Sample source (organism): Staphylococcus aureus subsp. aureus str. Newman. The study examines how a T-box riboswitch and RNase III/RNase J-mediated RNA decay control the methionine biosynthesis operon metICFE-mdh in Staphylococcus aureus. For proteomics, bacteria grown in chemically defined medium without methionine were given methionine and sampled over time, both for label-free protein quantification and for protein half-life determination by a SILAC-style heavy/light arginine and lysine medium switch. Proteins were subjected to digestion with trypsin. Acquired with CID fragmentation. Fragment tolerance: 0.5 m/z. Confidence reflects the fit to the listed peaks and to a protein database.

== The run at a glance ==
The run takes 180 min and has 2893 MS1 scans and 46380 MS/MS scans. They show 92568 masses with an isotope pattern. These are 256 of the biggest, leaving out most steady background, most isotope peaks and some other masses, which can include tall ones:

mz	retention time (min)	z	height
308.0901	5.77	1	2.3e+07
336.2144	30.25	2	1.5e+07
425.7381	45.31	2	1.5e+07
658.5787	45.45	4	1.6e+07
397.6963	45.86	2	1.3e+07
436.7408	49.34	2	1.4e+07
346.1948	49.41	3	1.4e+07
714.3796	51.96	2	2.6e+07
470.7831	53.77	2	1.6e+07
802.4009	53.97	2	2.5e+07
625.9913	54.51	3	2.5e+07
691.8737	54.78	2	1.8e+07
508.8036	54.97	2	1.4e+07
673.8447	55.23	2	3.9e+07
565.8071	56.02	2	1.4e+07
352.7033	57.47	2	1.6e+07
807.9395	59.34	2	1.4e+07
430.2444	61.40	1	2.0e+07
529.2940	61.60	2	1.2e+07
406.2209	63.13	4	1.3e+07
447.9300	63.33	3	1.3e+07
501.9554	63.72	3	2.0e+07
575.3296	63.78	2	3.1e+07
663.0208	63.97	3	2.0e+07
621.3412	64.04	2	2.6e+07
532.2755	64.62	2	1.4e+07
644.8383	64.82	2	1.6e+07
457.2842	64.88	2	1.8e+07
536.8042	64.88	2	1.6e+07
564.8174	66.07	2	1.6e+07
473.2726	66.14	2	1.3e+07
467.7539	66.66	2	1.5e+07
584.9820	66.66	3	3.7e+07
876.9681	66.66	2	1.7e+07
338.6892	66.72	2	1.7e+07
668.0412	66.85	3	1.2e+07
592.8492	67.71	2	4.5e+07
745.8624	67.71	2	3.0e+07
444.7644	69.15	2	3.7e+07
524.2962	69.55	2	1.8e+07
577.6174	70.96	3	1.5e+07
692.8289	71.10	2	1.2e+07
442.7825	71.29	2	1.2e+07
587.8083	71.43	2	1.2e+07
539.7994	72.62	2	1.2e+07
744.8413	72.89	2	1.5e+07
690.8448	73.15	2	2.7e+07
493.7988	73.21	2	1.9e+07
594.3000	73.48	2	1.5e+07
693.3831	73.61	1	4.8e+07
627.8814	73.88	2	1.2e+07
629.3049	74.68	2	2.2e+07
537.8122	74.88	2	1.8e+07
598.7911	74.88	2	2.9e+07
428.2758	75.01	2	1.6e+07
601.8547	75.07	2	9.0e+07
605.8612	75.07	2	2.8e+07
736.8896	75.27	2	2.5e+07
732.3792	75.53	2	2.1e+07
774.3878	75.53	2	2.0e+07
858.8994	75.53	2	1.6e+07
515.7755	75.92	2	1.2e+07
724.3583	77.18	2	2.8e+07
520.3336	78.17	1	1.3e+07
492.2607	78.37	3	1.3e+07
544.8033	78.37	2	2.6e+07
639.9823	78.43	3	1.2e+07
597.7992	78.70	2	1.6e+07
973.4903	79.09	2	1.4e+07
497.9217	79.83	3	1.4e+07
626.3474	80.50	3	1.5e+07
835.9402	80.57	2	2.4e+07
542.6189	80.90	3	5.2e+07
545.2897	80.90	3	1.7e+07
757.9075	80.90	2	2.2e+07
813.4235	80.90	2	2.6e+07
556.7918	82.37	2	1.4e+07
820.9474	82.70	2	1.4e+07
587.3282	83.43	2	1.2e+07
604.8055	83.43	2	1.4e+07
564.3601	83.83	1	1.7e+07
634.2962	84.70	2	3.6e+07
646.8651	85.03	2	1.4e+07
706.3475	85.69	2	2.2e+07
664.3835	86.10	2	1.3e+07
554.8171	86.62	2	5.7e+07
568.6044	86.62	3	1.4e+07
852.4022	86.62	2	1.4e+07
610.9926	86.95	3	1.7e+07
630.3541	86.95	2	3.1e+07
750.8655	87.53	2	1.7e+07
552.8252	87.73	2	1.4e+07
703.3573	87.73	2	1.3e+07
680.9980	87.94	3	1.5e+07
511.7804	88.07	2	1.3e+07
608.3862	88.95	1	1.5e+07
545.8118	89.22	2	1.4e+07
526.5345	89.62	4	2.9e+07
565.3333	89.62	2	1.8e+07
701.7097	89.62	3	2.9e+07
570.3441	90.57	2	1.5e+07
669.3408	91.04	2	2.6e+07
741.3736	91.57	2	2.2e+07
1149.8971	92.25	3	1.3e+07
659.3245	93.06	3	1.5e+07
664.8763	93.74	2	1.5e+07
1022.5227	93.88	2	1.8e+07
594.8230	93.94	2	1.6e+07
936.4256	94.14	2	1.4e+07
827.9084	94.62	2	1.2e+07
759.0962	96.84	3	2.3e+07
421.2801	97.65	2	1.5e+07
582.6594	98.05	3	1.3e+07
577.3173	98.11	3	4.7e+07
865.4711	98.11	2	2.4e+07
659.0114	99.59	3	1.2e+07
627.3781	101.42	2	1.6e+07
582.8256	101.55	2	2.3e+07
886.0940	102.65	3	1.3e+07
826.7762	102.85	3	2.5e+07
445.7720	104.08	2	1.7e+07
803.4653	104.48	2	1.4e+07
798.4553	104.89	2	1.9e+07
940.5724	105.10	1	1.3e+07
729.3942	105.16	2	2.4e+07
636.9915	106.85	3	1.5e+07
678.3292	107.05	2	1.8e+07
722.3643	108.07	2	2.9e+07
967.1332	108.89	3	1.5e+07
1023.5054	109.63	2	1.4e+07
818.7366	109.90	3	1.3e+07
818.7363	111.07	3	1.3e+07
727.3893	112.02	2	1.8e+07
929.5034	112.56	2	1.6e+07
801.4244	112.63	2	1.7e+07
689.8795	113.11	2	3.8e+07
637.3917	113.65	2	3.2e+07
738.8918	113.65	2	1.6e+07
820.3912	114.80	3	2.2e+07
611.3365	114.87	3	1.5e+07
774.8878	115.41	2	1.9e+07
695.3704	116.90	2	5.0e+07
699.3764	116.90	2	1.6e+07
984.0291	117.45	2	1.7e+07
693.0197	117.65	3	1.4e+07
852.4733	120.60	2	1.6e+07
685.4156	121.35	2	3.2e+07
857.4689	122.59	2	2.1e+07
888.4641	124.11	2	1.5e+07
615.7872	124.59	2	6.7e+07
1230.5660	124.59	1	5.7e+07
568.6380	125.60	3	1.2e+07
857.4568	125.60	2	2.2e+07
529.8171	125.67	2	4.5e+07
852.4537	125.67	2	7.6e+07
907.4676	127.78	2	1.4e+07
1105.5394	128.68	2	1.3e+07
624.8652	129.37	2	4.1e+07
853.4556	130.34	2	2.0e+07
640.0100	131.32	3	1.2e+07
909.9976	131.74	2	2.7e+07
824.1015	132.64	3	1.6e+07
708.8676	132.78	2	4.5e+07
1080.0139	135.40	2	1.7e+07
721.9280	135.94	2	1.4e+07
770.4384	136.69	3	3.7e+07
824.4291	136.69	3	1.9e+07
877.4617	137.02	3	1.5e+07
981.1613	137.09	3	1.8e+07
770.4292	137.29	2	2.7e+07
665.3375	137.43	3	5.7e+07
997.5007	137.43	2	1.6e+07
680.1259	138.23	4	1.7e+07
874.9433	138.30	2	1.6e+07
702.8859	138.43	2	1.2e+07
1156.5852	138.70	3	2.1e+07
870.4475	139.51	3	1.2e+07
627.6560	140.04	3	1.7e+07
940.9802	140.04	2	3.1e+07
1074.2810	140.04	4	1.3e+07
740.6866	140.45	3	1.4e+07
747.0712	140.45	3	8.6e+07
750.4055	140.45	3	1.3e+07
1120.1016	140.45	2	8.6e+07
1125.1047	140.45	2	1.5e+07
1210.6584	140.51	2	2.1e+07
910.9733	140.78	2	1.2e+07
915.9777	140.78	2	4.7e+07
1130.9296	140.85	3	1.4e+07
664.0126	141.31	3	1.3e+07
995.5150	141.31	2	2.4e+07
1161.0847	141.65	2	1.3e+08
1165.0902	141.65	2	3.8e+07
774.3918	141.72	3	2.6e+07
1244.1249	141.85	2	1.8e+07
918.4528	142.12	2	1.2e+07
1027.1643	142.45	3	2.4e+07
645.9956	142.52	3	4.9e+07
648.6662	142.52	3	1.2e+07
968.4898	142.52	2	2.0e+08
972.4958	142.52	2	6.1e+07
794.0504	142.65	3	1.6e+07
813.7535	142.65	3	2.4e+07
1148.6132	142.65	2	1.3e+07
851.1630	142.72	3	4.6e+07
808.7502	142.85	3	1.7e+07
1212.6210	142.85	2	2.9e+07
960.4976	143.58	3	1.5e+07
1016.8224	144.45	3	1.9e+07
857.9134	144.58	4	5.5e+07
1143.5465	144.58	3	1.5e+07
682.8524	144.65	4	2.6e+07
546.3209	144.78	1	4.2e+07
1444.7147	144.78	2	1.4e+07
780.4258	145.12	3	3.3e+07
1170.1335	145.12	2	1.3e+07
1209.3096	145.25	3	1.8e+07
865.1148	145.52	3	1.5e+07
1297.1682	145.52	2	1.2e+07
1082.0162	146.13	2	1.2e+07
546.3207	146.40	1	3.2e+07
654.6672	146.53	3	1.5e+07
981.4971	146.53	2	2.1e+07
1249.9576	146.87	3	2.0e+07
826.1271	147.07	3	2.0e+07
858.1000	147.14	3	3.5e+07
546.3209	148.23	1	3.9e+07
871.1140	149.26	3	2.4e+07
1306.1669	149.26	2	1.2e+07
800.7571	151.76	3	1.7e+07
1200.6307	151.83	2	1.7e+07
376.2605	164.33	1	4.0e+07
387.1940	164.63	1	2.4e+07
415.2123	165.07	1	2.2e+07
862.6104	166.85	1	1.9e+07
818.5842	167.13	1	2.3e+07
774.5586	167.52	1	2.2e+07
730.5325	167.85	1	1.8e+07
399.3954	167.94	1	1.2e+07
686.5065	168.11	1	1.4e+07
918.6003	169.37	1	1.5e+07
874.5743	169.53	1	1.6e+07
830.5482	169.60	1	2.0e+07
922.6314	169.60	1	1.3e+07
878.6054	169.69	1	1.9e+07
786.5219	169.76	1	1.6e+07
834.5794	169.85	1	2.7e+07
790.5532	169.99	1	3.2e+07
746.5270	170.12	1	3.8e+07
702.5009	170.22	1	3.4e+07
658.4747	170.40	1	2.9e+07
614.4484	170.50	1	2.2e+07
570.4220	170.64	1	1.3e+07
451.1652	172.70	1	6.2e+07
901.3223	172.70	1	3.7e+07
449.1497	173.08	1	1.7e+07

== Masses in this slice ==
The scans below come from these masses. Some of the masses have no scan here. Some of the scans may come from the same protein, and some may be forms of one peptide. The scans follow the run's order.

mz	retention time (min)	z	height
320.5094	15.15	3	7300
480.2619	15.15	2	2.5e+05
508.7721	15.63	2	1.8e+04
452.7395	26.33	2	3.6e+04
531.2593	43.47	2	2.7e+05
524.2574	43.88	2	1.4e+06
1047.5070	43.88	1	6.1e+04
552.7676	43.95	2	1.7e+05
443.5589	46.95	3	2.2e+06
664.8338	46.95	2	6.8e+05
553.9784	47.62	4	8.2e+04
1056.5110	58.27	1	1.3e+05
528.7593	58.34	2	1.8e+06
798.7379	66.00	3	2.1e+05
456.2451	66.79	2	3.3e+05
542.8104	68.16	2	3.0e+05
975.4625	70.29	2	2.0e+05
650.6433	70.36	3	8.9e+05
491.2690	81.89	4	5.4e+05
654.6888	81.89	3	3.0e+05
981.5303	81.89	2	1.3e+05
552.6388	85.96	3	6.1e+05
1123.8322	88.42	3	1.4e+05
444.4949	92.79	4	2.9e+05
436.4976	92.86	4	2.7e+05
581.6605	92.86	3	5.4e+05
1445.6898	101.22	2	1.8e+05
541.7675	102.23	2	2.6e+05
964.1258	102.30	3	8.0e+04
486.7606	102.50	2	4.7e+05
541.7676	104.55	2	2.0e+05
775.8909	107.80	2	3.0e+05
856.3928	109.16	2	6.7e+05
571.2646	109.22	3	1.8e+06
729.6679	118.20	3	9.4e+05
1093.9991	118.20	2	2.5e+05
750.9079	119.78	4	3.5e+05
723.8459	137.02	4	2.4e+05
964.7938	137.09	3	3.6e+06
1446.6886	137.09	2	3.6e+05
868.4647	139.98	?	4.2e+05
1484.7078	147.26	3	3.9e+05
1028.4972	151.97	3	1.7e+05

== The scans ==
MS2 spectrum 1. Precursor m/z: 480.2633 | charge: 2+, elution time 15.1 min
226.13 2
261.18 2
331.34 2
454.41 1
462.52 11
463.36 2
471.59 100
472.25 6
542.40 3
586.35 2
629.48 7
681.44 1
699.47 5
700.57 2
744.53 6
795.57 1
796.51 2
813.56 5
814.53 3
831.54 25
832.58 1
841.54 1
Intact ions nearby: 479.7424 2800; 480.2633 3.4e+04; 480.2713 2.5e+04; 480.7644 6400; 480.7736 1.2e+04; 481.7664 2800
Best hit: KSDSPALNK (confidence 99%)
Protein: Small ribosomal subunit protein uS12 (rpsL, A6QEJ7)
Peak annotations: 261.18 -> y(2) | 331.34 -> b(3) | 471.59 -> precursor-H2O²⁺ | 542.40 -> y(5) | 586.35 -> b(6) | 629.48 -> y(6) | 681.44 -> b(7)-H2O | 699.47 -> b(7) | 700.57 -> b(7) iso1 | 744.53 -> y(7) | 796.51 -> b(8)-NH3 | 831.54 -> y(8) | 832.58 -> y(8) iso1

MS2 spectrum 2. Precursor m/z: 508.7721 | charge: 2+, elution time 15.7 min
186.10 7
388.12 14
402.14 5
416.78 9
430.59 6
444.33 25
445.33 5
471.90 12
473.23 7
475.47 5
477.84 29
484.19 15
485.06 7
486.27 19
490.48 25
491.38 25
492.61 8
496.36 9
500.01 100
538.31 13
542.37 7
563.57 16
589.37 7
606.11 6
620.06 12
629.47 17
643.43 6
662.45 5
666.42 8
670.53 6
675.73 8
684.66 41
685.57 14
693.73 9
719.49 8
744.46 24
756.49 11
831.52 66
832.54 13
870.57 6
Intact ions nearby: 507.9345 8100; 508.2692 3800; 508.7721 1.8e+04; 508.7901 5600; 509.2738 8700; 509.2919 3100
Best hit: [Carbamidomethyl]-KSDSPALNK (confidence 50%); else K[Carbamidomethyl]SDSPALNK (confidence 40%)
The site of the modification is ambiguous.
Protein: Small ribosomal subunit protein uS12 (rpsL, A6QEJ7)
Peak annotations, assuming the first: 186.10 -> b(1) | 388.12 -> b(3) | 475.47 -> b(4) | 500.01 -> precursor-H2O²⁺ | 542.37 -> y(5) | 629.47 -> y(6) | 643.43 -> b(6) | 744.46 -> y(7) | 756.49 -> b(7) | 831.52 -> y(8) | 832.54 -> y(8) iso1 | 870.57 -> b(8)

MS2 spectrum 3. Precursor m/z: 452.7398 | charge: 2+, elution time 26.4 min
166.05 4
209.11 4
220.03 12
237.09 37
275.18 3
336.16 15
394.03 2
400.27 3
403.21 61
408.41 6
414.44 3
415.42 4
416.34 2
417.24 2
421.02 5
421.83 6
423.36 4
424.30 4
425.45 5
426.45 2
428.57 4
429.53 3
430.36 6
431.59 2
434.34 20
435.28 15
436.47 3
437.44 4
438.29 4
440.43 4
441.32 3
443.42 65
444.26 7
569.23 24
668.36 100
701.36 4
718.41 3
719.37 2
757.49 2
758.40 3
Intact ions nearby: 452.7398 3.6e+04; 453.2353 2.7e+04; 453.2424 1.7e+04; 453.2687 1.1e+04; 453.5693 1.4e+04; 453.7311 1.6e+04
Best hit: VHVMYAGK (confidence 99%)
Protein: FeS assembly ATPase SufC (sufC, A0A0H3K7Q2)
Peak annotations: 209.11 -> a(2) | 220.03 -> y(4)²⁺ or b(2)-NH3 | 237.09 -> b(2) | 275.18 -> y(3) | 336.16 -> b(3) | 403.21 -> y(7)²⁺ | 443.42 -> precursor-H2O²⁺ | 569.23 -> y(5) | 668.36 -> y(6) | 701.36 -> b(6) | 758.40 -> b(7)

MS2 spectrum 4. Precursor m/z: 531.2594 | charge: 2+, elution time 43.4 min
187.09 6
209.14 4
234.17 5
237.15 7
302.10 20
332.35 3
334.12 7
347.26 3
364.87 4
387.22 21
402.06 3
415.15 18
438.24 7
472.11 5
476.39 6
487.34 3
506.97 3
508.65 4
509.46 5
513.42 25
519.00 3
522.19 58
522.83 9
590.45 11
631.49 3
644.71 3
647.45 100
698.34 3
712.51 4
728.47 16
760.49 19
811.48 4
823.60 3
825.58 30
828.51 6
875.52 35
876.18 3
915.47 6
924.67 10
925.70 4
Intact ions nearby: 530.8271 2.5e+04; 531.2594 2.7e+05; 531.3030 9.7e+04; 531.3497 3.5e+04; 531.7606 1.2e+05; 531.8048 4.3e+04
Best hit: GEDIGNEISK (confidence 99%)
Protein: Uncharacterized protein (NWMN_1730, A0A0H3K972)
Peak annotations: 187.09 -> b(2) | 234.17 -> y(2) | 302.10 -> b(3) | 347.26 -> y(3) | 387.22 -> a(4) | 415.15 -> b(4) | 476.39 -> y(4) | 522.19 -> precursor-H2O²⁺ | 590.45 -> y(5) | 647.45 -> y(6) | 698.34 -> b(7)-NH3 | 760.49 -> y(7) | 811.48 -> b(8)-NH3 | 828.51 -> b(8) | 875.52 -> y(8) | 915.47 -> b(9)

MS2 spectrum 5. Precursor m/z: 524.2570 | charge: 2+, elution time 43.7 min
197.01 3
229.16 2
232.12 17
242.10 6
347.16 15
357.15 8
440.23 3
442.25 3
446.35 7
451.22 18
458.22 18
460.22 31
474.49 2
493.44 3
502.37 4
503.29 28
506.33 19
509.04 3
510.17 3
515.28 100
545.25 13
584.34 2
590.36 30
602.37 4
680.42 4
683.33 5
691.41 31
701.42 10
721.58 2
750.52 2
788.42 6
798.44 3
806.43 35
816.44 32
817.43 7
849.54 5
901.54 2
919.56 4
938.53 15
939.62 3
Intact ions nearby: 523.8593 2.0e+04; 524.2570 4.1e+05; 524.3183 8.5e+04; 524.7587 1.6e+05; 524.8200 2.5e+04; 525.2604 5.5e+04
Best hit: GALDTSGVDGR (confidence 99%)
Protein: Small ribosomal subunit protein uS12 (rpsL, A6QEJ7)
Peak annotations: 232.12 -> y(2) | 242.10 -> b(3) | 347.16 -> y(3) | 357.15 -> b(4) | 440.23 -> b(5)-H2O | 446.35 -> y(4) | 451.22 -> y(9)-H2O²⁺ | 458.22 -> b(5) | 460.22 -> y(9)²⁺ | 503.29 -> y(5) | 515.28 -> precursor-H2O²⁺ | 545.25 -> b(6) | 584.34 -> b(7)-H2O | 590.36 -> y(6) | 602.37 -> b(7) | 683.33 -> b(8)-H2O | 691.41 -> y(7) | 701.42 -> b(8) | 798.44 -> b(9)-H2O | 806.43 -> y(8) | 816.44 -> b(9) | 817.43 -> b(9) iso1 | 901.54 -> y(9)-H2O | 919.56 -> y(9)

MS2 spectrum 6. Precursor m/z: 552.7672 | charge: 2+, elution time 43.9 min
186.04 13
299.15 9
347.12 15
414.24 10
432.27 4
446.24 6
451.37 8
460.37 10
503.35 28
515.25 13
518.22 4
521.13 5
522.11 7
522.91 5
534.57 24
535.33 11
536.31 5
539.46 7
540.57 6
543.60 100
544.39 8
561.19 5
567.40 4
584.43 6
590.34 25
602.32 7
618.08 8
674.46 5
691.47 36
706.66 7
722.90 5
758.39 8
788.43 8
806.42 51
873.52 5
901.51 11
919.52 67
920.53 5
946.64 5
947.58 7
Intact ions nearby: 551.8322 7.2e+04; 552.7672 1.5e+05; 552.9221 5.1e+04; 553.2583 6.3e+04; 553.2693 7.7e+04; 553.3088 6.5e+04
Compared with scan 5, the neutral mass is about 57.02 Da heavier. Shared peaks include scan 5's y(3), y(4), y(5), y(6), y(7), y(8), y(9) and y(9)²⁺. Moved by the same mass: scan 5's b(3) to 299.15, b(4) to 414.24, b(5) to 515.25, b(6) to 602.32, b(8) to 758.39.
Best hit: [Carbamidomethyl]-GALDTSGVDGR (confidence 70%)
Protein: Small ribosomal subunit protein uS12 (rpsL, A6QEJ7), if the peptide is right
Peak annotations: 186.04 -> b(2) | 299.15 -> b(3) | 347.12 -> y(3) | 414.24 -> b(4) | 446.24 -> y(4) | 451.37 -> y(9)-H2O²⁺ | 460.37 -> y(9)²⁺ | 503.35 -> y(5) | 515.25 -> b(5) | 543.60 -> precursor-H2O²⁺ | 584.43 -> b(6)-H2O | 590.34 -> y(6) | 602.32 -> b(6) | 691.47 -> y(7) | 758.39 -> b(8) | 788.43 -> y(8)-H2O | 806.42 -> y(8) | 873.52 -> b(9) | 901.51 -> y(9)-H2O | 919.52 -> y(9) | 920.53 -> y(9) iso1

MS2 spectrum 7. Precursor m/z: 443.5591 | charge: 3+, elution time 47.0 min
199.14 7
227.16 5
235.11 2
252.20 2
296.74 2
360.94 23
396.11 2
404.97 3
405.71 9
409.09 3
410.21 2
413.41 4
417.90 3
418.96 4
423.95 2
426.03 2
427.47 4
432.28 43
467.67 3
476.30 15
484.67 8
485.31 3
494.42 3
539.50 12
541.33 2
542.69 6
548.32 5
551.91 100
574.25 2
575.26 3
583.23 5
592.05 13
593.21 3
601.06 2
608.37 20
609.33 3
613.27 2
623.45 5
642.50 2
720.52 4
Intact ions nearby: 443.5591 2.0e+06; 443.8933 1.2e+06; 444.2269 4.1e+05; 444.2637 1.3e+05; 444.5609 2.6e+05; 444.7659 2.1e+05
Best hit: NHKDNPFDLTK (confidence 99%)
Protein: Catalase (katA, Q99UE2) (or a close relative)
Peak annotations: 252.20 -> b(2) | 360.94 -> y(6)²⁺ | 405.71 -> y(10)³⁺ | 417.90 -> y(7)²⁺ | 427.47 -> b(7)²⁺ | 476.30 -> y(4) | 484.67 -> b(8)²⁺ | 539.50 -> y(9)²⁺ | 541.33 -> b(9)²⁺ | 592.05 -> b(10)²⁺ | 623.45 -> y(5) | 720.52 -> y(6)

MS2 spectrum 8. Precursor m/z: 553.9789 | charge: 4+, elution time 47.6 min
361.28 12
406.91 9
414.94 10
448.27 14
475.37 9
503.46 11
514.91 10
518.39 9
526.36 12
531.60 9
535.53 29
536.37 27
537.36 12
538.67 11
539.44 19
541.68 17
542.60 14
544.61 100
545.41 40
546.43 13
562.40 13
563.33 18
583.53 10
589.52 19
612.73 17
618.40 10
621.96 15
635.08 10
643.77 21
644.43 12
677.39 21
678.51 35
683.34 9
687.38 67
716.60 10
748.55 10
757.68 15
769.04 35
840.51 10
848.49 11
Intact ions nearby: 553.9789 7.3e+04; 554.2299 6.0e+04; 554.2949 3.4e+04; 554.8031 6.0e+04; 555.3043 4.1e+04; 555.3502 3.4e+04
Best hit: HMHGFGSHTYSMYNDSGER (confidence 90%)
Protein: Catalase (katA, Q99UE2) (or a close relative)
Peak annotations: 361.28 -> y(3) | 448.27 -> y(4) | 563.33 -> y(5) | 621.96 -> b(11)²⁺ | 677.39 -> y(6) | 678.51 -> b(12)-H2O²⁺ | 687.38 -> b(12)²⁺ | 769.04 -> b(13)²⁺ | 840.51 -> y(7)

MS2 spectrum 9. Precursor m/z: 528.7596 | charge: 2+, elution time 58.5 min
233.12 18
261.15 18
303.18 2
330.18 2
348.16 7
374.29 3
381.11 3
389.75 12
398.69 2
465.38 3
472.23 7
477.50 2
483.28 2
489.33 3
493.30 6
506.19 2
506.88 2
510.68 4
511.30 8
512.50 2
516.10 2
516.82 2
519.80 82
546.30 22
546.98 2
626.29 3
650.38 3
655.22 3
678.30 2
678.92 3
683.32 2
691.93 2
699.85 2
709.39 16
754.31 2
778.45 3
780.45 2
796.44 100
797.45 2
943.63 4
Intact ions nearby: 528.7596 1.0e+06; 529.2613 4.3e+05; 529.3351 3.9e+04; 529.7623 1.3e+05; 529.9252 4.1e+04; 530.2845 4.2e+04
Best hit: LFSYGDAQR (confidence 99%)
Protein: Catalase (katA, Q99UE2) (or a close relative)
Peak annotations: 233.12 -> a(2) | 261.15 -> b(2) | 303.18 -> y(2) | 348.16 -> b(3) | 374.29 -> y(3) | 389.75 -> y(7)-H2O²⁺ | 398.69 -> y(7)²⁺ | 483.28 -> a(4) | 489.33 -> y(4) | 493.30 -> b(4)-H2O | 511.30 -> b(4) | 519.80 -> precursor-H2O²⁺ | 546.30 -> y(5) | 683.32 -> b(6) | 709.39 -> y(6) | 754.31 -> b(7) | 778.45 -> y(7)-H2O | 796.44 -> y(7) | 797.45 -> y(7) iso1 | 943.63 -> y(8)

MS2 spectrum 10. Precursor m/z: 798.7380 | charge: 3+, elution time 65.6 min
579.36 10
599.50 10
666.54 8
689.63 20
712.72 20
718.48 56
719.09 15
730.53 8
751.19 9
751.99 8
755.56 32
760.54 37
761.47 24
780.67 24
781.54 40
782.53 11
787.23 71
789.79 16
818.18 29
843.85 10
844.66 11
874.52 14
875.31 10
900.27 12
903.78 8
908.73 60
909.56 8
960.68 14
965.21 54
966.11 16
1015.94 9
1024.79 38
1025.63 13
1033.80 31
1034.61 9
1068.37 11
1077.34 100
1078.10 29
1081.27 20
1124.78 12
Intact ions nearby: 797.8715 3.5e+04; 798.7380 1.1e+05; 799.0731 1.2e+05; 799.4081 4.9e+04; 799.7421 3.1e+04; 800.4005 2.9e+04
Best hit: LQSHIENLQNRGEDIGNEISK (confidence 99%)
Protein: Uncharacterized protein (NWMN_1730, A0A0H3K972)
Peak annotations: 579.36 -> b(5) | 666.54 -> y(12)²⁺ | 689.63 -> y(18)³⁺ | 718.48 -> y(19)³⁺ | 730.53 -> y(13)²⁺ | 760.54 -> y(7) or b(13)²⁺ | 787.23 -> y(14)²⁺ | 818.18 -> b(14)²⁺ | 843.85 -> y(15)²⁺ | 874.52 -> b(15)²⁺ | 908.73 -> y(16)²⁺ | 965.21 -> y(17)²⁺ | 1024.79 -> b(18)²⁺ | 1033.80 -> y(18)²⁺ | 1077.34 -> y(19)²⁺ | 1081.27 -> b(19)²⁺ | 1124.78 -> b(20)²⁺

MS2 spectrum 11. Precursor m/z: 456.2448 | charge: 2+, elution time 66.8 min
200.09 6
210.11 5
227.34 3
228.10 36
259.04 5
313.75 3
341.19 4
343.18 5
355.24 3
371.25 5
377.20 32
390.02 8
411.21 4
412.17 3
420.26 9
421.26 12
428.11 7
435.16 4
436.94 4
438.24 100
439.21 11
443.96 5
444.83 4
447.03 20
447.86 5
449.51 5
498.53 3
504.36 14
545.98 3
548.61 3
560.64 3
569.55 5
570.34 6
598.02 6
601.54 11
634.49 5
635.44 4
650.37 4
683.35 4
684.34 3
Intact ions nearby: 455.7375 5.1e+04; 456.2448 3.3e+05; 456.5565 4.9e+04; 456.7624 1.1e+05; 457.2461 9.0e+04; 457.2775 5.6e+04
Best hit: NLPLPDDK (confidence 85%)
Protein: Transposase B from transposon Tn554 (tnpB, P0A055)
Peak annotations: 200.09 -> a(2) | 210.11 -> b(2)-H2O | 228.10 -> b(2) | 377.20 -> y(3) | 420.26 -> b(4)-H2O | 421.26 -> b(4)-NH3 | 438.24 -> b(4) | 439.21 -> b(4) iso1 | 447.03 -> precursor-H2O²⁺ | 570.34 -> y(5)-NH3 | 650.37 -> b(6)

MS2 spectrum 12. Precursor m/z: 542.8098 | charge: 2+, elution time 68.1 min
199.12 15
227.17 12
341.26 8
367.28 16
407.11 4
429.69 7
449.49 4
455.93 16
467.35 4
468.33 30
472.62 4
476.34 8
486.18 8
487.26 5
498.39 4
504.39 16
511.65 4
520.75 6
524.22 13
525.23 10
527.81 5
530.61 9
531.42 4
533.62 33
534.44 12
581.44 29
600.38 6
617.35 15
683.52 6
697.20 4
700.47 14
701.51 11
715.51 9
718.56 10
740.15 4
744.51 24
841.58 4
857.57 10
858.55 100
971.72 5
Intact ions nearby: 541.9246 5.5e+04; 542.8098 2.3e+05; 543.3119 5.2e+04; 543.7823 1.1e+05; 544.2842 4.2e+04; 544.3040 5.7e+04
Best hit: LLNYITPDK[Label:13C(6)15N(2)] (confidence 99%)
Protein: FeS assembly ATPase SufC (sufC, A0A0H3K7Q2)
Peak annotations: 199.12 -> a(2) | 227.17 -> b(2) | 341.26 -> b(3) | 367.28 -> y(3) | 468.33 -> y(4) | 476.34 -> a(4) | 504.39 -> b(4) | 533.62 -> precursor-H2O²⁺ | 581.44 -> y(5) | 600.38 -> b(5)-NH3 | 617.35 -> b(5) | 700.47 -> b(6)-H2O | 718.56 -> b(6) | 744.51 -> y(6) | 841.58 -> y(7)-NH3 | 858.55 -> y(7) | 971.72 -> y(8)

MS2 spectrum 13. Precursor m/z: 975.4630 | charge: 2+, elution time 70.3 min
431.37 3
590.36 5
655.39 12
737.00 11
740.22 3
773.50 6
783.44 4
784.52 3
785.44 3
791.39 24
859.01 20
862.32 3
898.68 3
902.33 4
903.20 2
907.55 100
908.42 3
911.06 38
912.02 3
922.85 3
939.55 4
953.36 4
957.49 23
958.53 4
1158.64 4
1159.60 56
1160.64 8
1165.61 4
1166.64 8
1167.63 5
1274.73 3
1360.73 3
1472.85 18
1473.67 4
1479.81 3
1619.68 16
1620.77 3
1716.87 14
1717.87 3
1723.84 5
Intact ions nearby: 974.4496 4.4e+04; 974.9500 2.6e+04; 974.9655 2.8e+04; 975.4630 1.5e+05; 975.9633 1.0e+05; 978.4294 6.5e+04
Best hit: K[Label:13C(6)15N(2)]PPFPTDGYGYEYNQR[Label:13C(6)15N(4)] (confidence 99%)
Protein: Catalase (katA, Q99UE2) (or a close relative)
Peak annotations: 590.36 -> y(4) | 737.00 -> y(12)²⁺ | 773.50 -> b(7)-H2O | 791.39 -> b(7) | 859.01 -> y(14)²⁺ | 898.68 -> y(15)-H2O²⁺ | 907.55 -> y(15)²⁺ | 939.55 -> y(7) | 1159.60 -> y(9) | 1160.64 -> y(9) iso1 | 1274.73 -> y(10) | 1360.73 -> b(12) | 1472.85 -> y(12) | 1473.67 -> y(12) iso1 | 1619.68 -> y(13) | 1716.87 -> y(14) | 1717.87 -> y(14) iso1

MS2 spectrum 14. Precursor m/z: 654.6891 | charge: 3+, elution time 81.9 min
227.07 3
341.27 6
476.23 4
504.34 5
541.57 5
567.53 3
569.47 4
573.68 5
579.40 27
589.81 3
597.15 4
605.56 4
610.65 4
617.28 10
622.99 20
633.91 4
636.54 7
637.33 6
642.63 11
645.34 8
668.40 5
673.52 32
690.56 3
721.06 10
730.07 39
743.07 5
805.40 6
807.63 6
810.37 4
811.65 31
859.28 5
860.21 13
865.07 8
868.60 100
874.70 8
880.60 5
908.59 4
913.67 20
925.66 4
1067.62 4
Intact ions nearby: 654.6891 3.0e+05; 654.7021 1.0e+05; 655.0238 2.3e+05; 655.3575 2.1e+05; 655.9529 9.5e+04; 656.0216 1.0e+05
Best hit: LLNYITPDKVHVMYAGK (confidence 99%)
Protein: FeS assembly ATPase SufC (sufC, A0A0H3K7Q2)
Peak annotations: 341.27 -> b(3) | 504.34 -> b(4) | 569.47 -> y(5) | 579.40 -> b(10)²⁺ | 617.28 -> b(5) or y(16)³⁺ | 622.99 -> y(11)²⁺ | 668.40 -> y(6) | 673.52 -> y(12)²⁺ | 721.06 -> y(13)-H2O²⁺ | 730.07 -> y(13)²⁺ | 805.40 -> y(7) | 811.65 -> y(14)²⁺ | 860.21 -> y(15)-NH3²⁺ | 868.60 -> y(15)²⁺ | 908.59 -> b(16)²⁺

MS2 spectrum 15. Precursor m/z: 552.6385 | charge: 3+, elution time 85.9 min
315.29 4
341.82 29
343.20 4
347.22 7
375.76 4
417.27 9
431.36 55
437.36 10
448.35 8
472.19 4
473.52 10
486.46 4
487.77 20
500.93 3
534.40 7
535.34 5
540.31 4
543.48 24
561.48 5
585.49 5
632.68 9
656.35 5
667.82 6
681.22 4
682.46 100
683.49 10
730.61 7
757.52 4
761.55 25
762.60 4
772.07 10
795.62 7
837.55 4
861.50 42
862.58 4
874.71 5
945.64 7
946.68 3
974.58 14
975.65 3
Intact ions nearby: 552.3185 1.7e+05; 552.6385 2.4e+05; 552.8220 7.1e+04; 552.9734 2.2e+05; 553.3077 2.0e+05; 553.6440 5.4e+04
Best hit: [Delta:H(2)C(2)]-LGVNHWQIPVNQPK (confidence 30%)
Protein: Catalase (katA, Q99UE2) (or a close relative), if the peptide is right
Peak annotations: 341.82 -> y(6)²⁺ | 431.36 -> b(7)²⁺ | 486.46 -> y(4) | 585.49 -> y(5) | 682.46 -> y(6) | 683.49 -> y(6) iso1 | 730.61 -> y(12)²⁺ | 795.62 -> y(7) | 861.50 -> b(7) | 862.58 -> b(7) iso1 | 974.58 -> b(8) | 975.65 -> b(8) iso1

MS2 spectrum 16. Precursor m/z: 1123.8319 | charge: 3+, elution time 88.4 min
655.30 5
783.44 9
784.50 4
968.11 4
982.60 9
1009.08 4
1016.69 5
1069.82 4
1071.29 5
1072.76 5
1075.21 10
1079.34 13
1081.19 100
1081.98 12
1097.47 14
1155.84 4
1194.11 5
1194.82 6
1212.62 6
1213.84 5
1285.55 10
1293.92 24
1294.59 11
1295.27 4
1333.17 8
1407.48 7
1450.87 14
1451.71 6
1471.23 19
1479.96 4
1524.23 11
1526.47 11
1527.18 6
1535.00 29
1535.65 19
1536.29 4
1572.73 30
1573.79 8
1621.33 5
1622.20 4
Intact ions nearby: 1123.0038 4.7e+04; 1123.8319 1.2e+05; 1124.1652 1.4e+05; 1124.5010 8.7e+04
Best hit: KPPFPTDGYGYEYN[Deamidated]QRQDDDNYFEQPGK (confidence 45%); else KPPFPTDGYGYEYNQ[Deamidated]RQDDDNYFEQPGK (confidence 15%); else KPPFPTDGYGYEYNQRQ[Deamidated]DDDNYFEQPGK (confidence 15%)
The site of the modification is ambiguous.
Protein: Catalase (katA, Q99UE2) (or a close relative), if the peptide is right
Peak annotations, assuming the first: 783.44 -> b(7) | 784.50 -> b(7) iso1 | 982.60 -> y(8) | 1016.69 -> y(25)³⁺ | 1075.21 -> b(27)³⁺ or y(27)-H2O³⁺ | 1079.34 -> b(18)²⁺ or y(9)-H2O | 1081.19 -> y(27)³⁺ | 1097.47 -> y(9) | 1155.84 -> y(18)²⁺ | 1194.82 -> b(20)²⁺ | 1212.62 -> y(10) | 1293.92 -> y(21)²⁺ | 1333.17 -> b(22)²⁺ | 1450.87 -> y(24)²⁺ | 1471.23 -> b(24)²⁺ | 1524.23 -> y(25)²⁺ | 1526.47 -> b(25)-H2O²⁺ | 1535.00 -> b(25)²⁺ | 1572.73 -> y(26)²⁺ | 1621.33 -> y(27)²⁺

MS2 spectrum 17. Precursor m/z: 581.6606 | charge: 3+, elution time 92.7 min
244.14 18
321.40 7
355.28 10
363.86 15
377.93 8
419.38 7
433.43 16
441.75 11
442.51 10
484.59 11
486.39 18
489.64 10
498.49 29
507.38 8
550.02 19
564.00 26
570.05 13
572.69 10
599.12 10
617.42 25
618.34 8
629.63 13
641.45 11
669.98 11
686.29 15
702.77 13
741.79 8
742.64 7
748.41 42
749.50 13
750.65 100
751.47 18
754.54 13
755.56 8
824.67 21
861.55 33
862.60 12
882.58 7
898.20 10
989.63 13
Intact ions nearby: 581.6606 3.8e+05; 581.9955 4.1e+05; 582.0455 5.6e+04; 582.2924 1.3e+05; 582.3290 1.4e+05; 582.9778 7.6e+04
Best hit: KRNEILQLMMLEPK (confidence 99%)
Protein: FeS assembly ATPase SufC (sufC, A0A0H3K7Q2)
Peak annotations: 244.14 -> y(2) or y(4)²⁺ | 321.40 -> b(5)²⁺ | 355.28 -> y(3)-H2O | 377.93 -> b(6)²⁺ | 441.75 -> b(7)²⁺ | 486.39 -> y(4) | 498.49 -> b(8)²⁺ | 564.00 -> b(9)²⁺ | 617.42 -> y(5) | 618.34 -> y(5) iso1 | 629.63 -> b(10)²⁺ | 641.45 -> b(5) | 686.29 -> b(11)²⁺ | 748.41 -> y(6) | 749.50 -> y(6) iso1 | 750.65 -> b(12)²⁺ | 754.54 -> b(6) | 755.56 -> b(6) iso1 | 861.55 -> y(7) | 862.60 -> y(7) iso1 | 882.58 -> b(7) | 989.63 -> y(8)

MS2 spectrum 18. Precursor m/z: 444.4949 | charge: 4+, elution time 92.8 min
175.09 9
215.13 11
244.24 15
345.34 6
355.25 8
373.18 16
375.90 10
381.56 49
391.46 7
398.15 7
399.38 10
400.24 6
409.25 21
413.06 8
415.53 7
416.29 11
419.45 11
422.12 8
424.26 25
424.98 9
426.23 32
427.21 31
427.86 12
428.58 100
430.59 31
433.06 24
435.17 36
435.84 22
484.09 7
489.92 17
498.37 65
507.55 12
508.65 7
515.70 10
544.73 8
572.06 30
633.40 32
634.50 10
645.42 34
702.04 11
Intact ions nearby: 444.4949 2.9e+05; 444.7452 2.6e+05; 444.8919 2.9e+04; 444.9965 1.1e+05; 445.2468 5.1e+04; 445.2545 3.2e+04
Relative to scan 17, the neutral mass is about 31.99 Da heavier. The peaks in common include that scan's b(8)²⁺. Moved by the same mass, divided by the ion's charge: scan 17's b(10)²⁺ to 645.42, b(11)²⁺ to 702.04.
Best hit: KRNEILQLM[Oxidation]M[Oxidation]LEPK (confidence 90%)
Protein: FeS assembly ATPase SufC (sufC, A0A0H3K7Q2)
Peak annotations: 244.24 -> y(2) | 355.25 -> y(3)-H2O | 373.18 -> y(3) | 399.38 -> b(3) | 433.06 -> b(7)-H2O²⁺ | 498.37 -> b(8)²⁺ | 572.06 -> b(9)²⁺ | 633.40 -> y(5) | 634.50 -> y(5) iso1 | 645.42 -> b(10)²⁺ | 702.04 -> b(11)²⁺

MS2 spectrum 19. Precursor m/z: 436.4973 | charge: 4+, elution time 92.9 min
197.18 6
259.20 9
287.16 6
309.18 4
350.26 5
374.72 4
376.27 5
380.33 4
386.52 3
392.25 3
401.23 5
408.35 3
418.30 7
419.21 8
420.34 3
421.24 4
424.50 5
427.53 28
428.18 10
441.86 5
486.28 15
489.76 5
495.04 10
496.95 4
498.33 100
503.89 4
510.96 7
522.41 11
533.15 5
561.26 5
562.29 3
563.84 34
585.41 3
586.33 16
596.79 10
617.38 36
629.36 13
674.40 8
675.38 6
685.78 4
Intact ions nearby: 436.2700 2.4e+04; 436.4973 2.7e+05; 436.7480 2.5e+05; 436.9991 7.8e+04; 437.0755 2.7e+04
Same neutral mass as scan 17, at another charge and at about the same time. Shared peaks include that scan's b(7)²⁺, b(8)²⁺, b(9)²⁺, b(10)²⁺, y(4) and y(5).
Best hit: KRNEILQLMMLEPK (confidence 99%)
Protein: FeS assembly ATPase SufC (sufC, A0A0H3K7Q2)
Peak annotations: 441.86 -> b(7)²⁺ | 486.28 -> y(4) | 498.33 -> b(8)²⁺ | 563.84 -> b(9)²⁺ | 617.38 -> y(5) | 629.36 -> b(10)²⁺

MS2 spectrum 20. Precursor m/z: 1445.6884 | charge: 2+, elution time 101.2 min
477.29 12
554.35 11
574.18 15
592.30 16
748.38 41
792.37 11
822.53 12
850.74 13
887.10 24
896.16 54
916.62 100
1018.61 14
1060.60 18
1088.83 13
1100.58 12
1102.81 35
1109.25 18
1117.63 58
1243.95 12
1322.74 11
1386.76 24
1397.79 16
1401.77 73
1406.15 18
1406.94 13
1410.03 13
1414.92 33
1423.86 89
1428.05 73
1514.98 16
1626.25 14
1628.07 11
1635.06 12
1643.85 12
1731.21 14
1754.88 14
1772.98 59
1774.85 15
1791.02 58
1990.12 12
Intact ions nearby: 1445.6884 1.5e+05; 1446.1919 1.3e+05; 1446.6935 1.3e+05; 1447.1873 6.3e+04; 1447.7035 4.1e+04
Best hit: TQQGIENLTDEEAAEIIATDRDSSQR (confidence 60%)
Protein: Catalase (katA, Q99UE2), if the peptide is right
Peak annotations: 477.29 -> y(4) | 574.18 -> y(5)-H2O | 592.30 -> y(5) | 748.38 -> y(6) | 822.53 -> y(15)-H2O²⁺ | 887.10 -> y(16)-H2O²⁺ | 896.16 -> y(16)²⁺ | 1018.61 -> y(9)-NH3 | 1060.60 -> y(19)²⁺ | 1100.58 -> b(10) | 1117.63 -> y(20)²⁺ | 1643.85 -> y(15)-H2O | 1791.02 -> y(16)

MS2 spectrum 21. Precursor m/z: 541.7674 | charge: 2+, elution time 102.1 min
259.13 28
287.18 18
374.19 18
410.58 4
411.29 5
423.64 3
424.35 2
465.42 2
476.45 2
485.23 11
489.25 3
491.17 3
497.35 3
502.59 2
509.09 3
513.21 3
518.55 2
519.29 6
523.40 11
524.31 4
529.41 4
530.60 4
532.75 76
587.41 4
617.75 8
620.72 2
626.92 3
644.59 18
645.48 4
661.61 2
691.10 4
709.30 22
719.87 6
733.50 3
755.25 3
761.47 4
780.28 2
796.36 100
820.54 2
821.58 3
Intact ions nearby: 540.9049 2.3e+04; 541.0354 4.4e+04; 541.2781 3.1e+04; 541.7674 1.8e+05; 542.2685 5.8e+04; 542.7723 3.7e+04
Compared with scan 9, the neutral mass is about 26.02 Da heavier. The peaks in common include that scan's y(4) and y(7). Moved by the same mass: scan 9's b(2) to 287.18, b(7) to 780.28.
Best hit: [Delta:H(2)C(2)]-LFSYGDAQR (confidence 60%)
Protein: Catalase (katA, Q99UE2) (or a close relative), if the peptide is right
Peak annotations: 259.13 -> a(2) | 287.18 -> b(2) | 374.19 -> y(3) or b(3) | 489.25 -> y(4) | 519.29 -> b(4)-H2O | 532.75 -> precursor-H2O²⁺ | 709.30 -> y(6) or b(6) | 780.28 -> b(7) | 796.36 -> y(7)

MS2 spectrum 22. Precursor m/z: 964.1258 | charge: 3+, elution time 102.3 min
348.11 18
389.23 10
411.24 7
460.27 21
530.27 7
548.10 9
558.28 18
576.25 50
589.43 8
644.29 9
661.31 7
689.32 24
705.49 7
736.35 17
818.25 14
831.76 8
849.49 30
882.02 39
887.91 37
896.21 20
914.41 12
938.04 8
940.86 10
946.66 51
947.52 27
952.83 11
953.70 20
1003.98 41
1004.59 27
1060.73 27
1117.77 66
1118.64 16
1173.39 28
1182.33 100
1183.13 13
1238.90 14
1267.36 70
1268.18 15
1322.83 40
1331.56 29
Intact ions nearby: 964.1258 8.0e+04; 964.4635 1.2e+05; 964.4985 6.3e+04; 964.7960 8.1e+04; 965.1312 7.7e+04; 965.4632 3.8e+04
Best hit: TQQGIENLTDEEAAEIIATDRDSSQR (confidence 90%)
Protein: Catalase (katA, Q99UE2)
Peak annotations: 460.27 -> y(4)-NH3 | 831.76 -> y(15)²⁺ | 887.91 -> y(24)³⁺ | 896.21 -> y(16)²⁺ | 953.70 -> y(17)²⁺ | 1003.98 -> y(18)²⁺ | 1060.73 -> y(19)²⁺ | 1117.77 -> y(20)²⁺ | 1182.33 -> y(21)²⁺ | 1238.90 -> y(22)²⁺ | 1267.36 -> y(23)²⁺ | 1331.56 -> y(24)²⁺

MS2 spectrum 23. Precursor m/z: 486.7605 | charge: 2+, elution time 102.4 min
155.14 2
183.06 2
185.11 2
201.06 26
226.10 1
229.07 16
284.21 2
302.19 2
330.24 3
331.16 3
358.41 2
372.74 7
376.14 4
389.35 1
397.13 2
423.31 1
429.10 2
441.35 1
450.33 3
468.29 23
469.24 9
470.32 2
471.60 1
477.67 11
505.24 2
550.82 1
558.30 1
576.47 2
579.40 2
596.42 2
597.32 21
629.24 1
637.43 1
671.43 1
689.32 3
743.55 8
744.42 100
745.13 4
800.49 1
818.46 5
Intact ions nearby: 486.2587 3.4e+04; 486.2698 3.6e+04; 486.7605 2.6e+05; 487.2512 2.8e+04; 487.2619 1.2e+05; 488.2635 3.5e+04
Best hit: DLFEAIEK[Label:13C(6)15N(2)] (confidence 99%)
Protein: Catalase (katA, Q99UE2) (or a close relative)
Peak annotations: 155.14 -> y(1) | 201.06 -> a(2) | 229.07 -> b(2) | 284.21 -> y(2) | 372.74 -> y(6)²⁺ | 376.14 -> b(3) | 397.13 -> y(3) | 450.33 -> y(4)-H2O | 468.29 -> y(4) | 469.24 -> y(4) iso1 | 477.67 -> precursor-H2O²⁺ | 505.24 -> b(4) | 597.32 -> y(5) | 689.32 -> b(6) | 744.42 -> y(6) | 818.46 -> b(7)

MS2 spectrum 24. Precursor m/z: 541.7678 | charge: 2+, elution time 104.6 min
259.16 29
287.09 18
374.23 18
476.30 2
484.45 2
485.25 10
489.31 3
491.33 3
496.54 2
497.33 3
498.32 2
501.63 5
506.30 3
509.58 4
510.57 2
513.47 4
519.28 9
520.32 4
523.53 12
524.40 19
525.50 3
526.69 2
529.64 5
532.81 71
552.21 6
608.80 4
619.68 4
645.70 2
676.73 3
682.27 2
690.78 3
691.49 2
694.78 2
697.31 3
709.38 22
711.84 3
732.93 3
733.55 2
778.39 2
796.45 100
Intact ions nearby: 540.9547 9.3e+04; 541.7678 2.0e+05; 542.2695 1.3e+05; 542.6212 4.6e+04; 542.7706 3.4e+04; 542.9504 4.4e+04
Best hit: [Delta:H(2)C(2)]-LFSYGDAQR (confidence 50%)
Protein: Catalase (katA, Q99UE2) (or a close relative), if the peptide is right
Peak annotations: 259.16 -> a(2) | 287.09 -> b(2) | 374.23 -> y(3) or b(3) | 489.31 -> y(4) | 519.28 -> b(4)-H2O | 520.32 -> b(4)-H2O iso1 | 532.81 -> precursor-H2O²⁺ | 709.38 -> y(6) or b(6) | 778.39 -> y(7)-H2O | 796.45 -> y(7)

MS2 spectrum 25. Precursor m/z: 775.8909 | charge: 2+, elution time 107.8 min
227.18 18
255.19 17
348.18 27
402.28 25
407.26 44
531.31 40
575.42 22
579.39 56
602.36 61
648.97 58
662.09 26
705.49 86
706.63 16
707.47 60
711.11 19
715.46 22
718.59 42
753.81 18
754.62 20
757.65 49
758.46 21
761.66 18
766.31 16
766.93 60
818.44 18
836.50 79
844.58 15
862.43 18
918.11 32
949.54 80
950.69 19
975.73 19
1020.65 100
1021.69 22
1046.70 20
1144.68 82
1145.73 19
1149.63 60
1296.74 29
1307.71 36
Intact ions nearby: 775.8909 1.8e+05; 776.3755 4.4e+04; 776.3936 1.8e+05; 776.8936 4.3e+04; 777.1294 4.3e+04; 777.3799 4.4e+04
Best hit: [Delta:H(2)C(2)]-DLFEAIEKGDYPK (confidence 90%)
Protein: Catalase (katA, Q99UE2) (or a close relative)
Peak annotations: 227.18 -> a(2) or y(2)-NH3 | 255.19 -> b(2) | 402.28 -> b(3) | 407.26 -> y(3) | 531.31 -> b(4) | 575.42 -> y(10)²⁺ | 579.39 -> y(5) | 602.36 -> b(5) | 648.97 -> y(11)²⁺ | 705.49 -> y(12)²⁺ | 707.47 -> y(6) | 715.46 -> b(6) | 766.93 -> precursor-H2O²⁺ | 818.44 -> y(7)-H2O | 836.50 -> y(7) | 844.58 -> b(7) | 949.54 -> y(8) | 950.69 -> y(8) iso1 | 1020.65 -> y(9) | 1021.69 -> y(9) iso1 | 1144.68 -> b(10) | 1145.73 -> b(10) iso1 | 1149.63 -> y(10) | 1296.74 -> y(11) | 1307.71 -> b(11)

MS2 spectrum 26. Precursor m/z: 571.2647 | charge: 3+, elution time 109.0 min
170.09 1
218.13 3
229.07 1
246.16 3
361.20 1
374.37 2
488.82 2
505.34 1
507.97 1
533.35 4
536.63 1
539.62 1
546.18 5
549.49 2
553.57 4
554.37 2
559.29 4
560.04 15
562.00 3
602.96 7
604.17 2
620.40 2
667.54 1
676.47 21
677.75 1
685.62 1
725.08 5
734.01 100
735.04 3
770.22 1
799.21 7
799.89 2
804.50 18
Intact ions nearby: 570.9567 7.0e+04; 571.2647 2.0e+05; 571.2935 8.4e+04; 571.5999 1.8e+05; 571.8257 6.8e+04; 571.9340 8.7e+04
Best hit: NMDFLDIDKDMAQR (confidence 99%)
Protein: FeS assembly ATPase SufC (sufC, A0A0H3K7Q2)
Peak annotations: 218.13 -> a(2) | 246.16 -> b(2) | 488.82 -> y(8)²⁺ | 533.35 -> y(13)³⁺ | 602.96 -> y(10)²⁺ | 676.47 -> y(11)²⁺ | 725.08 -> y(12)-H2O²⁺ | 734.01 -> y(12)²⁺

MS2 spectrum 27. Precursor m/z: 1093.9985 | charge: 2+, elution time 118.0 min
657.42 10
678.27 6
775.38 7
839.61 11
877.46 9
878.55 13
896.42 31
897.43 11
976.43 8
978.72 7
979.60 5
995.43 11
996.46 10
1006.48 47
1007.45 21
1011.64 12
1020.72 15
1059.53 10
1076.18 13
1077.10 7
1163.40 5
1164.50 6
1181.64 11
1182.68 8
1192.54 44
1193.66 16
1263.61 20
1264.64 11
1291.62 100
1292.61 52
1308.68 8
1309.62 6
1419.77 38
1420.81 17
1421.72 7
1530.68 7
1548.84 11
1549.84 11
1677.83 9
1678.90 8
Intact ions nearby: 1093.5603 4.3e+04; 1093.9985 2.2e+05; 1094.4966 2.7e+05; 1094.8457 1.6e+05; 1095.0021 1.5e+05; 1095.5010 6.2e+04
Best hit: RLEEEGYEWVKEEFGSAE (confidence 99%)
Protein: FeS assembly ATPase SufC (sufC, A0A0H3K7Q2)
Peak annotations: 657.42 -> b(5) | 839.61 -> b(13)²⁺ | 877.46 -> b(7) | 896.42 -> y(8) | 897.43 -> y(8) iso1 | 995.43 -> y(9) | 1006.48 -> b(8) | 1007.45 -> b(8) iso1 | 1020.72 -> b(17)²⁺ | 1181.64 -> y(10) | 1182.68 -> y(10) iso1 | 1192.54 -> b(9) | 1193.66 -> b(9) iso1 | 1263.61 -> a(10) | 1291.62 -> b(10) | 1292.61 -> b(10) iso1 | 1419.77 -> b(11) | 1420.81 -> b(11) iso1 | 1548.84 -> b(12) | 1549.84 -> b(12) iso1 | 1677.83 -> b(13) | 1678.90 -> b(13) iso1

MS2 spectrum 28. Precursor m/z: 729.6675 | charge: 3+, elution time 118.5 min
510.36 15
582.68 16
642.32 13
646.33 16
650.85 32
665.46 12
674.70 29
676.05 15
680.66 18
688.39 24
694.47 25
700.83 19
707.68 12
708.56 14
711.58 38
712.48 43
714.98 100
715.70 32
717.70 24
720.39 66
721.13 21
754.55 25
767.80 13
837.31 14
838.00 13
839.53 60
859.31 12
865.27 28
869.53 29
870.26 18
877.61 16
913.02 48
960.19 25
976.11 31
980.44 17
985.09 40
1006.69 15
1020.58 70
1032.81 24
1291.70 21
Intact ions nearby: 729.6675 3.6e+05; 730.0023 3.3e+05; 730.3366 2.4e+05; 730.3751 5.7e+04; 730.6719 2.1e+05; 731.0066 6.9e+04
Same neutral mass as scan 27, in a different charge state. The peaks in common include that scan's b(10), b(13)²⁺ and b(17)²⁺.
Best hit: RLEEEGYEWVKEEFGSAE (confidence 90%)
Protein: FeS assembly ATPase SufC (sufC, A0A0H3K7Q2)
Peak annotations: 510.36 -> y(5) or b(4)-H2O | 646.33 -> b(10)²⁺ | 839.53 -> b(13)²⁺ | 859.31 -> b(7)-H2O | 913.02 -> b(14)²⁺ | 976.11 -> b(16)-H2O²⁺ | 985.09 -> b(16)²⁺ | 1020.58 -> b(17)²⁺ | 1291.70 -> b(10)

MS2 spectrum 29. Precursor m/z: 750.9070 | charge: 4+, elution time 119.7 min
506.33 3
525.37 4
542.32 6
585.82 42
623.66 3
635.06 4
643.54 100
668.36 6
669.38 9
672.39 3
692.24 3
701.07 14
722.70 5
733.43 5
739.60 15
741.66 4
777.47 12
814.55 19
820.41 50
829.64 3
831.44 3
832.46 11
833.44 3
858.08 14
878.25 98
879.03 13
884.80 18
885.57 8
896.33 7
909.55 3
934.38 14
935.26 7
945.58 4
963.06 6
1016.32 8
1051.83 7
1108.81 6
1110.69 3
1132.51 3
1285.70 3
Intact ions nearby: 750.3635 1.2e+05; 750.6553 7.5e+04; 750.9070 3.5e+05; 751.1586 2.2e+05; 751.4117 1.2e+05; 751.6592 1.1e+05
Best hit: LSNNIEINAYIPGIGHNLQEHSVVLVR with an M+1 precursor (confidence 85%)
Protein: Small ribosomal subunit protein uS12 (rpsL, A6QEJ7)
Peak annotations: 542.32 -> b(5) | 585.82 -> y(16)³⁺ | 672.39 -> y(6) | 739.60 -> y(20)³⁺ | 777.47 -> y(21)³⁺ | 820.41 -> y(22)³⁺ | 829.64 -> y(15)²⁺ | 858.08 -> y(23)³⁺ | 878.25 -> y(16)²⁺ | 934.38 -> y(17)²⁺ | 1016.32 -> y(18)²⁺ | 1051.83 -> y(19)²⁺ | 1108.81 -> y(20)²⁺ | 1132.51 -> b(10)

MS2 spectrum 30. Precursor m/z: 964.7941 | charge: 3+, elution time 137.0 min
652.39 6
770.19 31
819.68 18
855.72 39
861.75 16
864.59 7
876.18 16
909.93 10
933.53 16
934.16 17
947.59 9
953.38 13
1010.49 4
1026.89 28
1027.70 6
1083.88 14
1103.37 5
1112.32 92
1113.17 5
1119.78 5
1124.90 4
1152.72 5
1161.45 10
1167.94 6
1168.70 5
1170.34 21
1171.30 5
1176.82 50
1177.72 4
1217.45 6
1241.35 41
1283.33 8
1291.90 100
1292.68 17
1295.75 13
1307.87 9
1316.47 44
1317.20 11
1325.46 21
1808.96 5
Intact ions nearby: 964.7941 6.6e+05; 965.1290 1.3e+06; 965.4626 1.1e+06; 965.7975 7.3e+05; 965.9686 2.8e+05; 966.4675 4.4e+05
Best hit: FYTEEGNWDLVGNNTPVFFFRDPK (confidence 99%)
Protein: Catalase (katA, Q99UE2) (or a close relative)
Peak annotations: 652.39 -> b(5)-H2O | 770.19 -> y(13)²⁺ | 819.68 -> y(14)²⁺ | 861.75 -> y(22)³⁺ or b(15)-H2O²⁺ | 876.18 -> y(15)²⁺ | 933.53 -> y(16)²⁺ | 1010.49 -> b(8)-NH3 | 1026.89 -> y(17)²⁺ | 1083.88 -> y(18)²⁺ | 1112.32 -> y(19)²⁺ | 1152.72 -> y(9) | 1176.82 -> y(20)²⁺ | 1241.35 -> y(21)²⁺ | 1291.90 -> y(22)²⁺ | 1316.47 -> b(22)-H2O²⁺ or b(22)-NH3²⁺ | 1325.46 -> b(22)²⁺

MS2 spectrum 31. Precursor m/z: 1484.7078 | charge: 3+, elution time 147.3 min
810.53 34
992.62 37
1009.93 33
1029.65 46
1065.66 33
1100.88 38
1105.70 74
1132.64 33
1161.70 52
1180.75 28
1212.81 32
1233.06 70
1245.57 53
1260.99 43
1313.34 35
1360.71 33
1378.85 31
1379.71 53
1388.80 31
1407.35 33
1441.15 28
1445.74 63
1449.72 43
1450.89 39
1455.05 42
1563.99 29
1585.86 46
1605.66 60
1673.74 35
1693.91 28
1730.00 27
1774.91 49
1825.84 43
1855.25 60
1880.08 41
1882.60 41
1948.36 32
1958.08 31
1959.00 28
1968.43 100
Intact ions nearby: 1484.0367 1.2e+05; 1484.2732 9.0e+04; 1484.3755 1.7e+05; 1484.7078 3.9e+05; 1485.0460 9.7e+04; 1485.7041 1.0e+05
Best hit: SSEVNPKPQSDEWFELLEQTSPIDMLASWSESEPTISQK with an M+2 precursor (confidence 40%); else SSEVNPKPQSDEWFELLEQ[Deamidated]TSPIDMLASWSESEPTISQK with an M+1 precursor (confidence 10%)
Either deamidation, or the instrument picked a heavier isotope.
Protein: Helicase loader DnaB (dnaB, A0A8G2M768), if the peptide is right
Peak annotations, assuming the first: 1105.70 -> y(10) | 1233.06 -> y(22)²⁺ | 1378.85 -> y(12) or b(24)²⁺ | 1449.72 -> y(13) | 1450.89 -> y(13) iso1 | 1455.05 -> y(38)³⁺ | 1673.74 -> b(29)²⁺ | 1693.91 -> y(15) | 1855.25 -> y(32)²⁺

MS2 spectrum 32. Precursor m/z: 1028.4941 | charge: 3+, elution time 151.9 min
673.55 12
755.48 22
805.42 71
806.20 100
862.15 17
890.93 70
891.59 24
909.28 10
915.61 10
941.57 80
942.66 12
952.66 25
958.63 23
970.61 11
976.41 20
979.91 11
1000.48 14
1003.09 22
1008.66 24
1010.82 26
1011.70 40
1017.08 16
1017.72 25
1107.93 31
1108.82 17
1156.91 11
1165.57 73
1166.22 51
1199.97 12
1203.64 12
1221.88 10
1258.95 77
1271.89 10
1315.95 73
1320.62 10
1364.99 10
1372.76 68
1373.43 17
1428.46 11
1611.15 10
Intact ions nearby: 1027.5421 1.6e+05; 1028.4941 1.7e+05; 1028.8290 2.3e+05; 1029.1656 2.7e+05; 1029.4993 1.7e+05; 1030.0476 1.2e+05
Best hit: [Delta:H(2)C(2)]-DAQNNWDFWTGLPEALHQVTILMSDR (confidence 35%)
Protein: Catalase (katA, Q99UE2) (or a close relative), if the peptide is right
Peak annotations: 755.48 -> b(6) | 805.42 -> y(14)²⁺ | 862.15 -> y(15)²⁺ | 890.93 -> y(16)²⁺ | 915.61 -> y(23)³⁺ | 1000.48 -> b(8)-NH3 | 1011.70 -> b(17)²⁺ | 1017.72 -> b(8) | 1107.93 -> y(19)²⁺ | 1165.57 -> y(20)²⁺ | 1199.97 -> y(10) | 1203.64 -> b(9)

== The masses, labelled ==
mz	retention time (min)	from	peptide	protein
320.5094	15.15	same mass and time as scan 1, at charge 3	KSDSPALNK	rpsL
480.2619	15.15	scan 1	KSDSPALNK	rpsL
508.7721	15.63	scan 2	[Carbamidomethyl]-KSDSPALNK (site uncertain)	rpsL
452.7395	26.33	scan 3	VHVMYAGK	sufC
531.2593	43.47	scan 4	GEDIGNEISK	Uncharacterized protein (A0A0H3K972)
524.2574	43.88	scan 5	GALDTSGVDGR	rpsL
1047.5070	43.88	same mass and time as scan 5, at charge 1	GALDTSGVDGR	rpsL
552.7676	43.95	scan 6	[Carbamidomethyl]-GALDTSGVDGR (uncertain)	rpsL, if the peptide is right
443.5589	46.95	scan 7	NHKDNPFDLTK	katA (or a close relative)
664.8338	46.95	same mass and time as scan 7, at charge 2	NHKDNPFDLTK	katA (or a close relative)
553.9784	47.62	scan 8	HMHGFGSHTYSMYNDSGER	katA (or a close relative)
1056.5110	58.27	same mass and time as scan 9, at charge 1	LFSYGDAQR	katA (or a close relative)
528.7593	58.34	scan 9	LFSYGDAQR	katA (or a close relative)
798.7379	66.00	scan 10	LQSHIENLQNRGEDIGNEISK	Uncharacterized protein (A0A0H3K972)
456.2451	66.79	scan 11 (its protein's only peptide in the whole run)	NLPLPDDK	tnpB (rests on one peptide)
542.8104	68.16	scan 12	LLNYITPDK[Label:13C(6)15N(2)]	sufC
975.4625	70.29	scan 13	K[Label:13C(6)15N(2)]PPFPTDGYGYEYNQR[Label:13C(6)15N(4)]	katA (or a close relative)
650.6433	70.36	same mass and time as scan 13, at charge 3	K[Label:13C(6)15N(2)]PPFPTDGYGYEYNQR[Label:13C(6)15N(4)]	katA (or a close relative)
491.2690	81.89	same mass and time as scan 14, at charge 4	LLNYITPDKVHVMYAGK	sufC
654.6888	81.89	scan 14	LLNYITPDKVHVMYAGK	sufC
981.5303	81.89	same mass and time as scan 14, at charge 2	LLNYITPDKVHVMYAGK	sufC
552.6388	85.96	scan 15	[Delta:H(2)C(2)]-LGVNHWQIPVNQPK (only a guess)	katA (or a close relative), if the peptide is right
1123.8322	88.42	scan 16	KPPFPTDGYGYEYN[Deamidated]QRQDDDNYFEQPGK (only a guess)	katA (or a close relative), if the peptide is right
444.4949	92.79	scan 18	KRNEILQLM[Oxidation]M[Oxidation]LEPK	sufC
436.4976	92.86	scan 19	KRNEILQLMMLEPK	sufC
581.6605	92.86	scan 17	KRNEILQLMMLEPK	sufC
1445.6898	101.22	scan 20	TQQGIENLTDEEAAEIIATDRDSSQR (uncertain)	katA, if the peptide is right
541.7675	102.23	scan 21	[Delta:H(2)C(2)]-LFSYGDAQR (uncertain)	katA (or a close relative), if the peptide is right
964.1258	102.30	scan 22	TQQGIENLTDEEAAEIIATDRDSSQR	katA
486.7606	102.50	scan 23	DLFEAIEK[Label:13C(6)15N(2)]	katA (or a close relative)
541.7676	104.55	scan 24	[Delta:H(2)C(2)]-LFSYGDAQR (only a guess)	katA (or a close relative), if the peptide is right
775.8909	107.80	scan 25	[Delta:H(2)C(2)]-DLFEAIEKGDYPK	katA (or a close relative)
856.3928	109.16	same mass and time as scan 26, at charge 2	NMDFLDIDKDMAQR	sufC
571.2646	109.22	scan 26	NMDFLDIDKDMAQR	sufC
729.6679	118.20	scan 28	RLEEEGYEWVKEEFGSAE	sufC
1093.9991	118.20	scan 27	RLEEEGYEWVKEEFGSAE	sufC
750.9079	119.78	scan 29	LSNNIEINAYIPGIGHNLQEHSVVLVR with an M+1 precursor	rpsL
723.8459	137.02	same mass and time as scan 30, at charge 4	FYTEEGNWDLVGNNTPVFFFRDPK	katA (or a close relative)
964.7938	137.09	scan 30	FYTEEGNWDLVGNNTPVFFFRDPK	katA (or a close relative)
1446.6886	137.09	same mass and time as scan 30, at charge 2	FYTEEGNWDLVGNNTPVFFFRDPK	katA (or a close relative)
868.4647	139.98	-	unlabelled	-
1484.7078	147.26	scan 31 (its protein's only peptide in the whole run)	SSEVNPKPQSDEWFELLEQTSPIDMLASWSESEPTISQK with an M+2 precursor (only a guess)	dnaB, if the peptide is right (rests on one peptide)
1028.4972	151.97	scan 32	[Delta:H(2)C(2)]-DAQNNWDFWTGLPEALHQVTILMSDR (only a guess)	katA (or a close relative), if the peptide is right

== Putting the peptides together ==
- Scans 1, 2, 5 and 29: 3 peptides of Small ribosomal subunit protein uS12 (rpsL, A6QEJ7). These scans cover residues 18-26, 70-96 and 113-123 of its 137 residues. Scan 6 may belong here too.
- Scans 3, 12, 14, 17, 18, 19, 26, 27 and 28: 6 peptides of FeS assembly ATPase SufC (sufC, A0A0H3K7Q2). These scans cover residues 128-141, 153-166, 208-224 and 236-253 of its 253 residues.
- Scans 4 and 10: 2 peptides of Uncharacterized protein (NWMN_1730, A0A0H3K972). These scans cover residues 101-121 of its 121 residues.
- Scans 7, 8, 9, 13, 22, 23, 25 and 30: 8 peptides of Catalase (katA, Q99UE2). These scans cover residues 117-140, 192-210, 219-257, 272-282, 336-344 and 405-420 of its 505 residues. 7 of the peptides could also come from a close relative. Scans 15, 16, 20, 21, 24 and 32 may belong here too.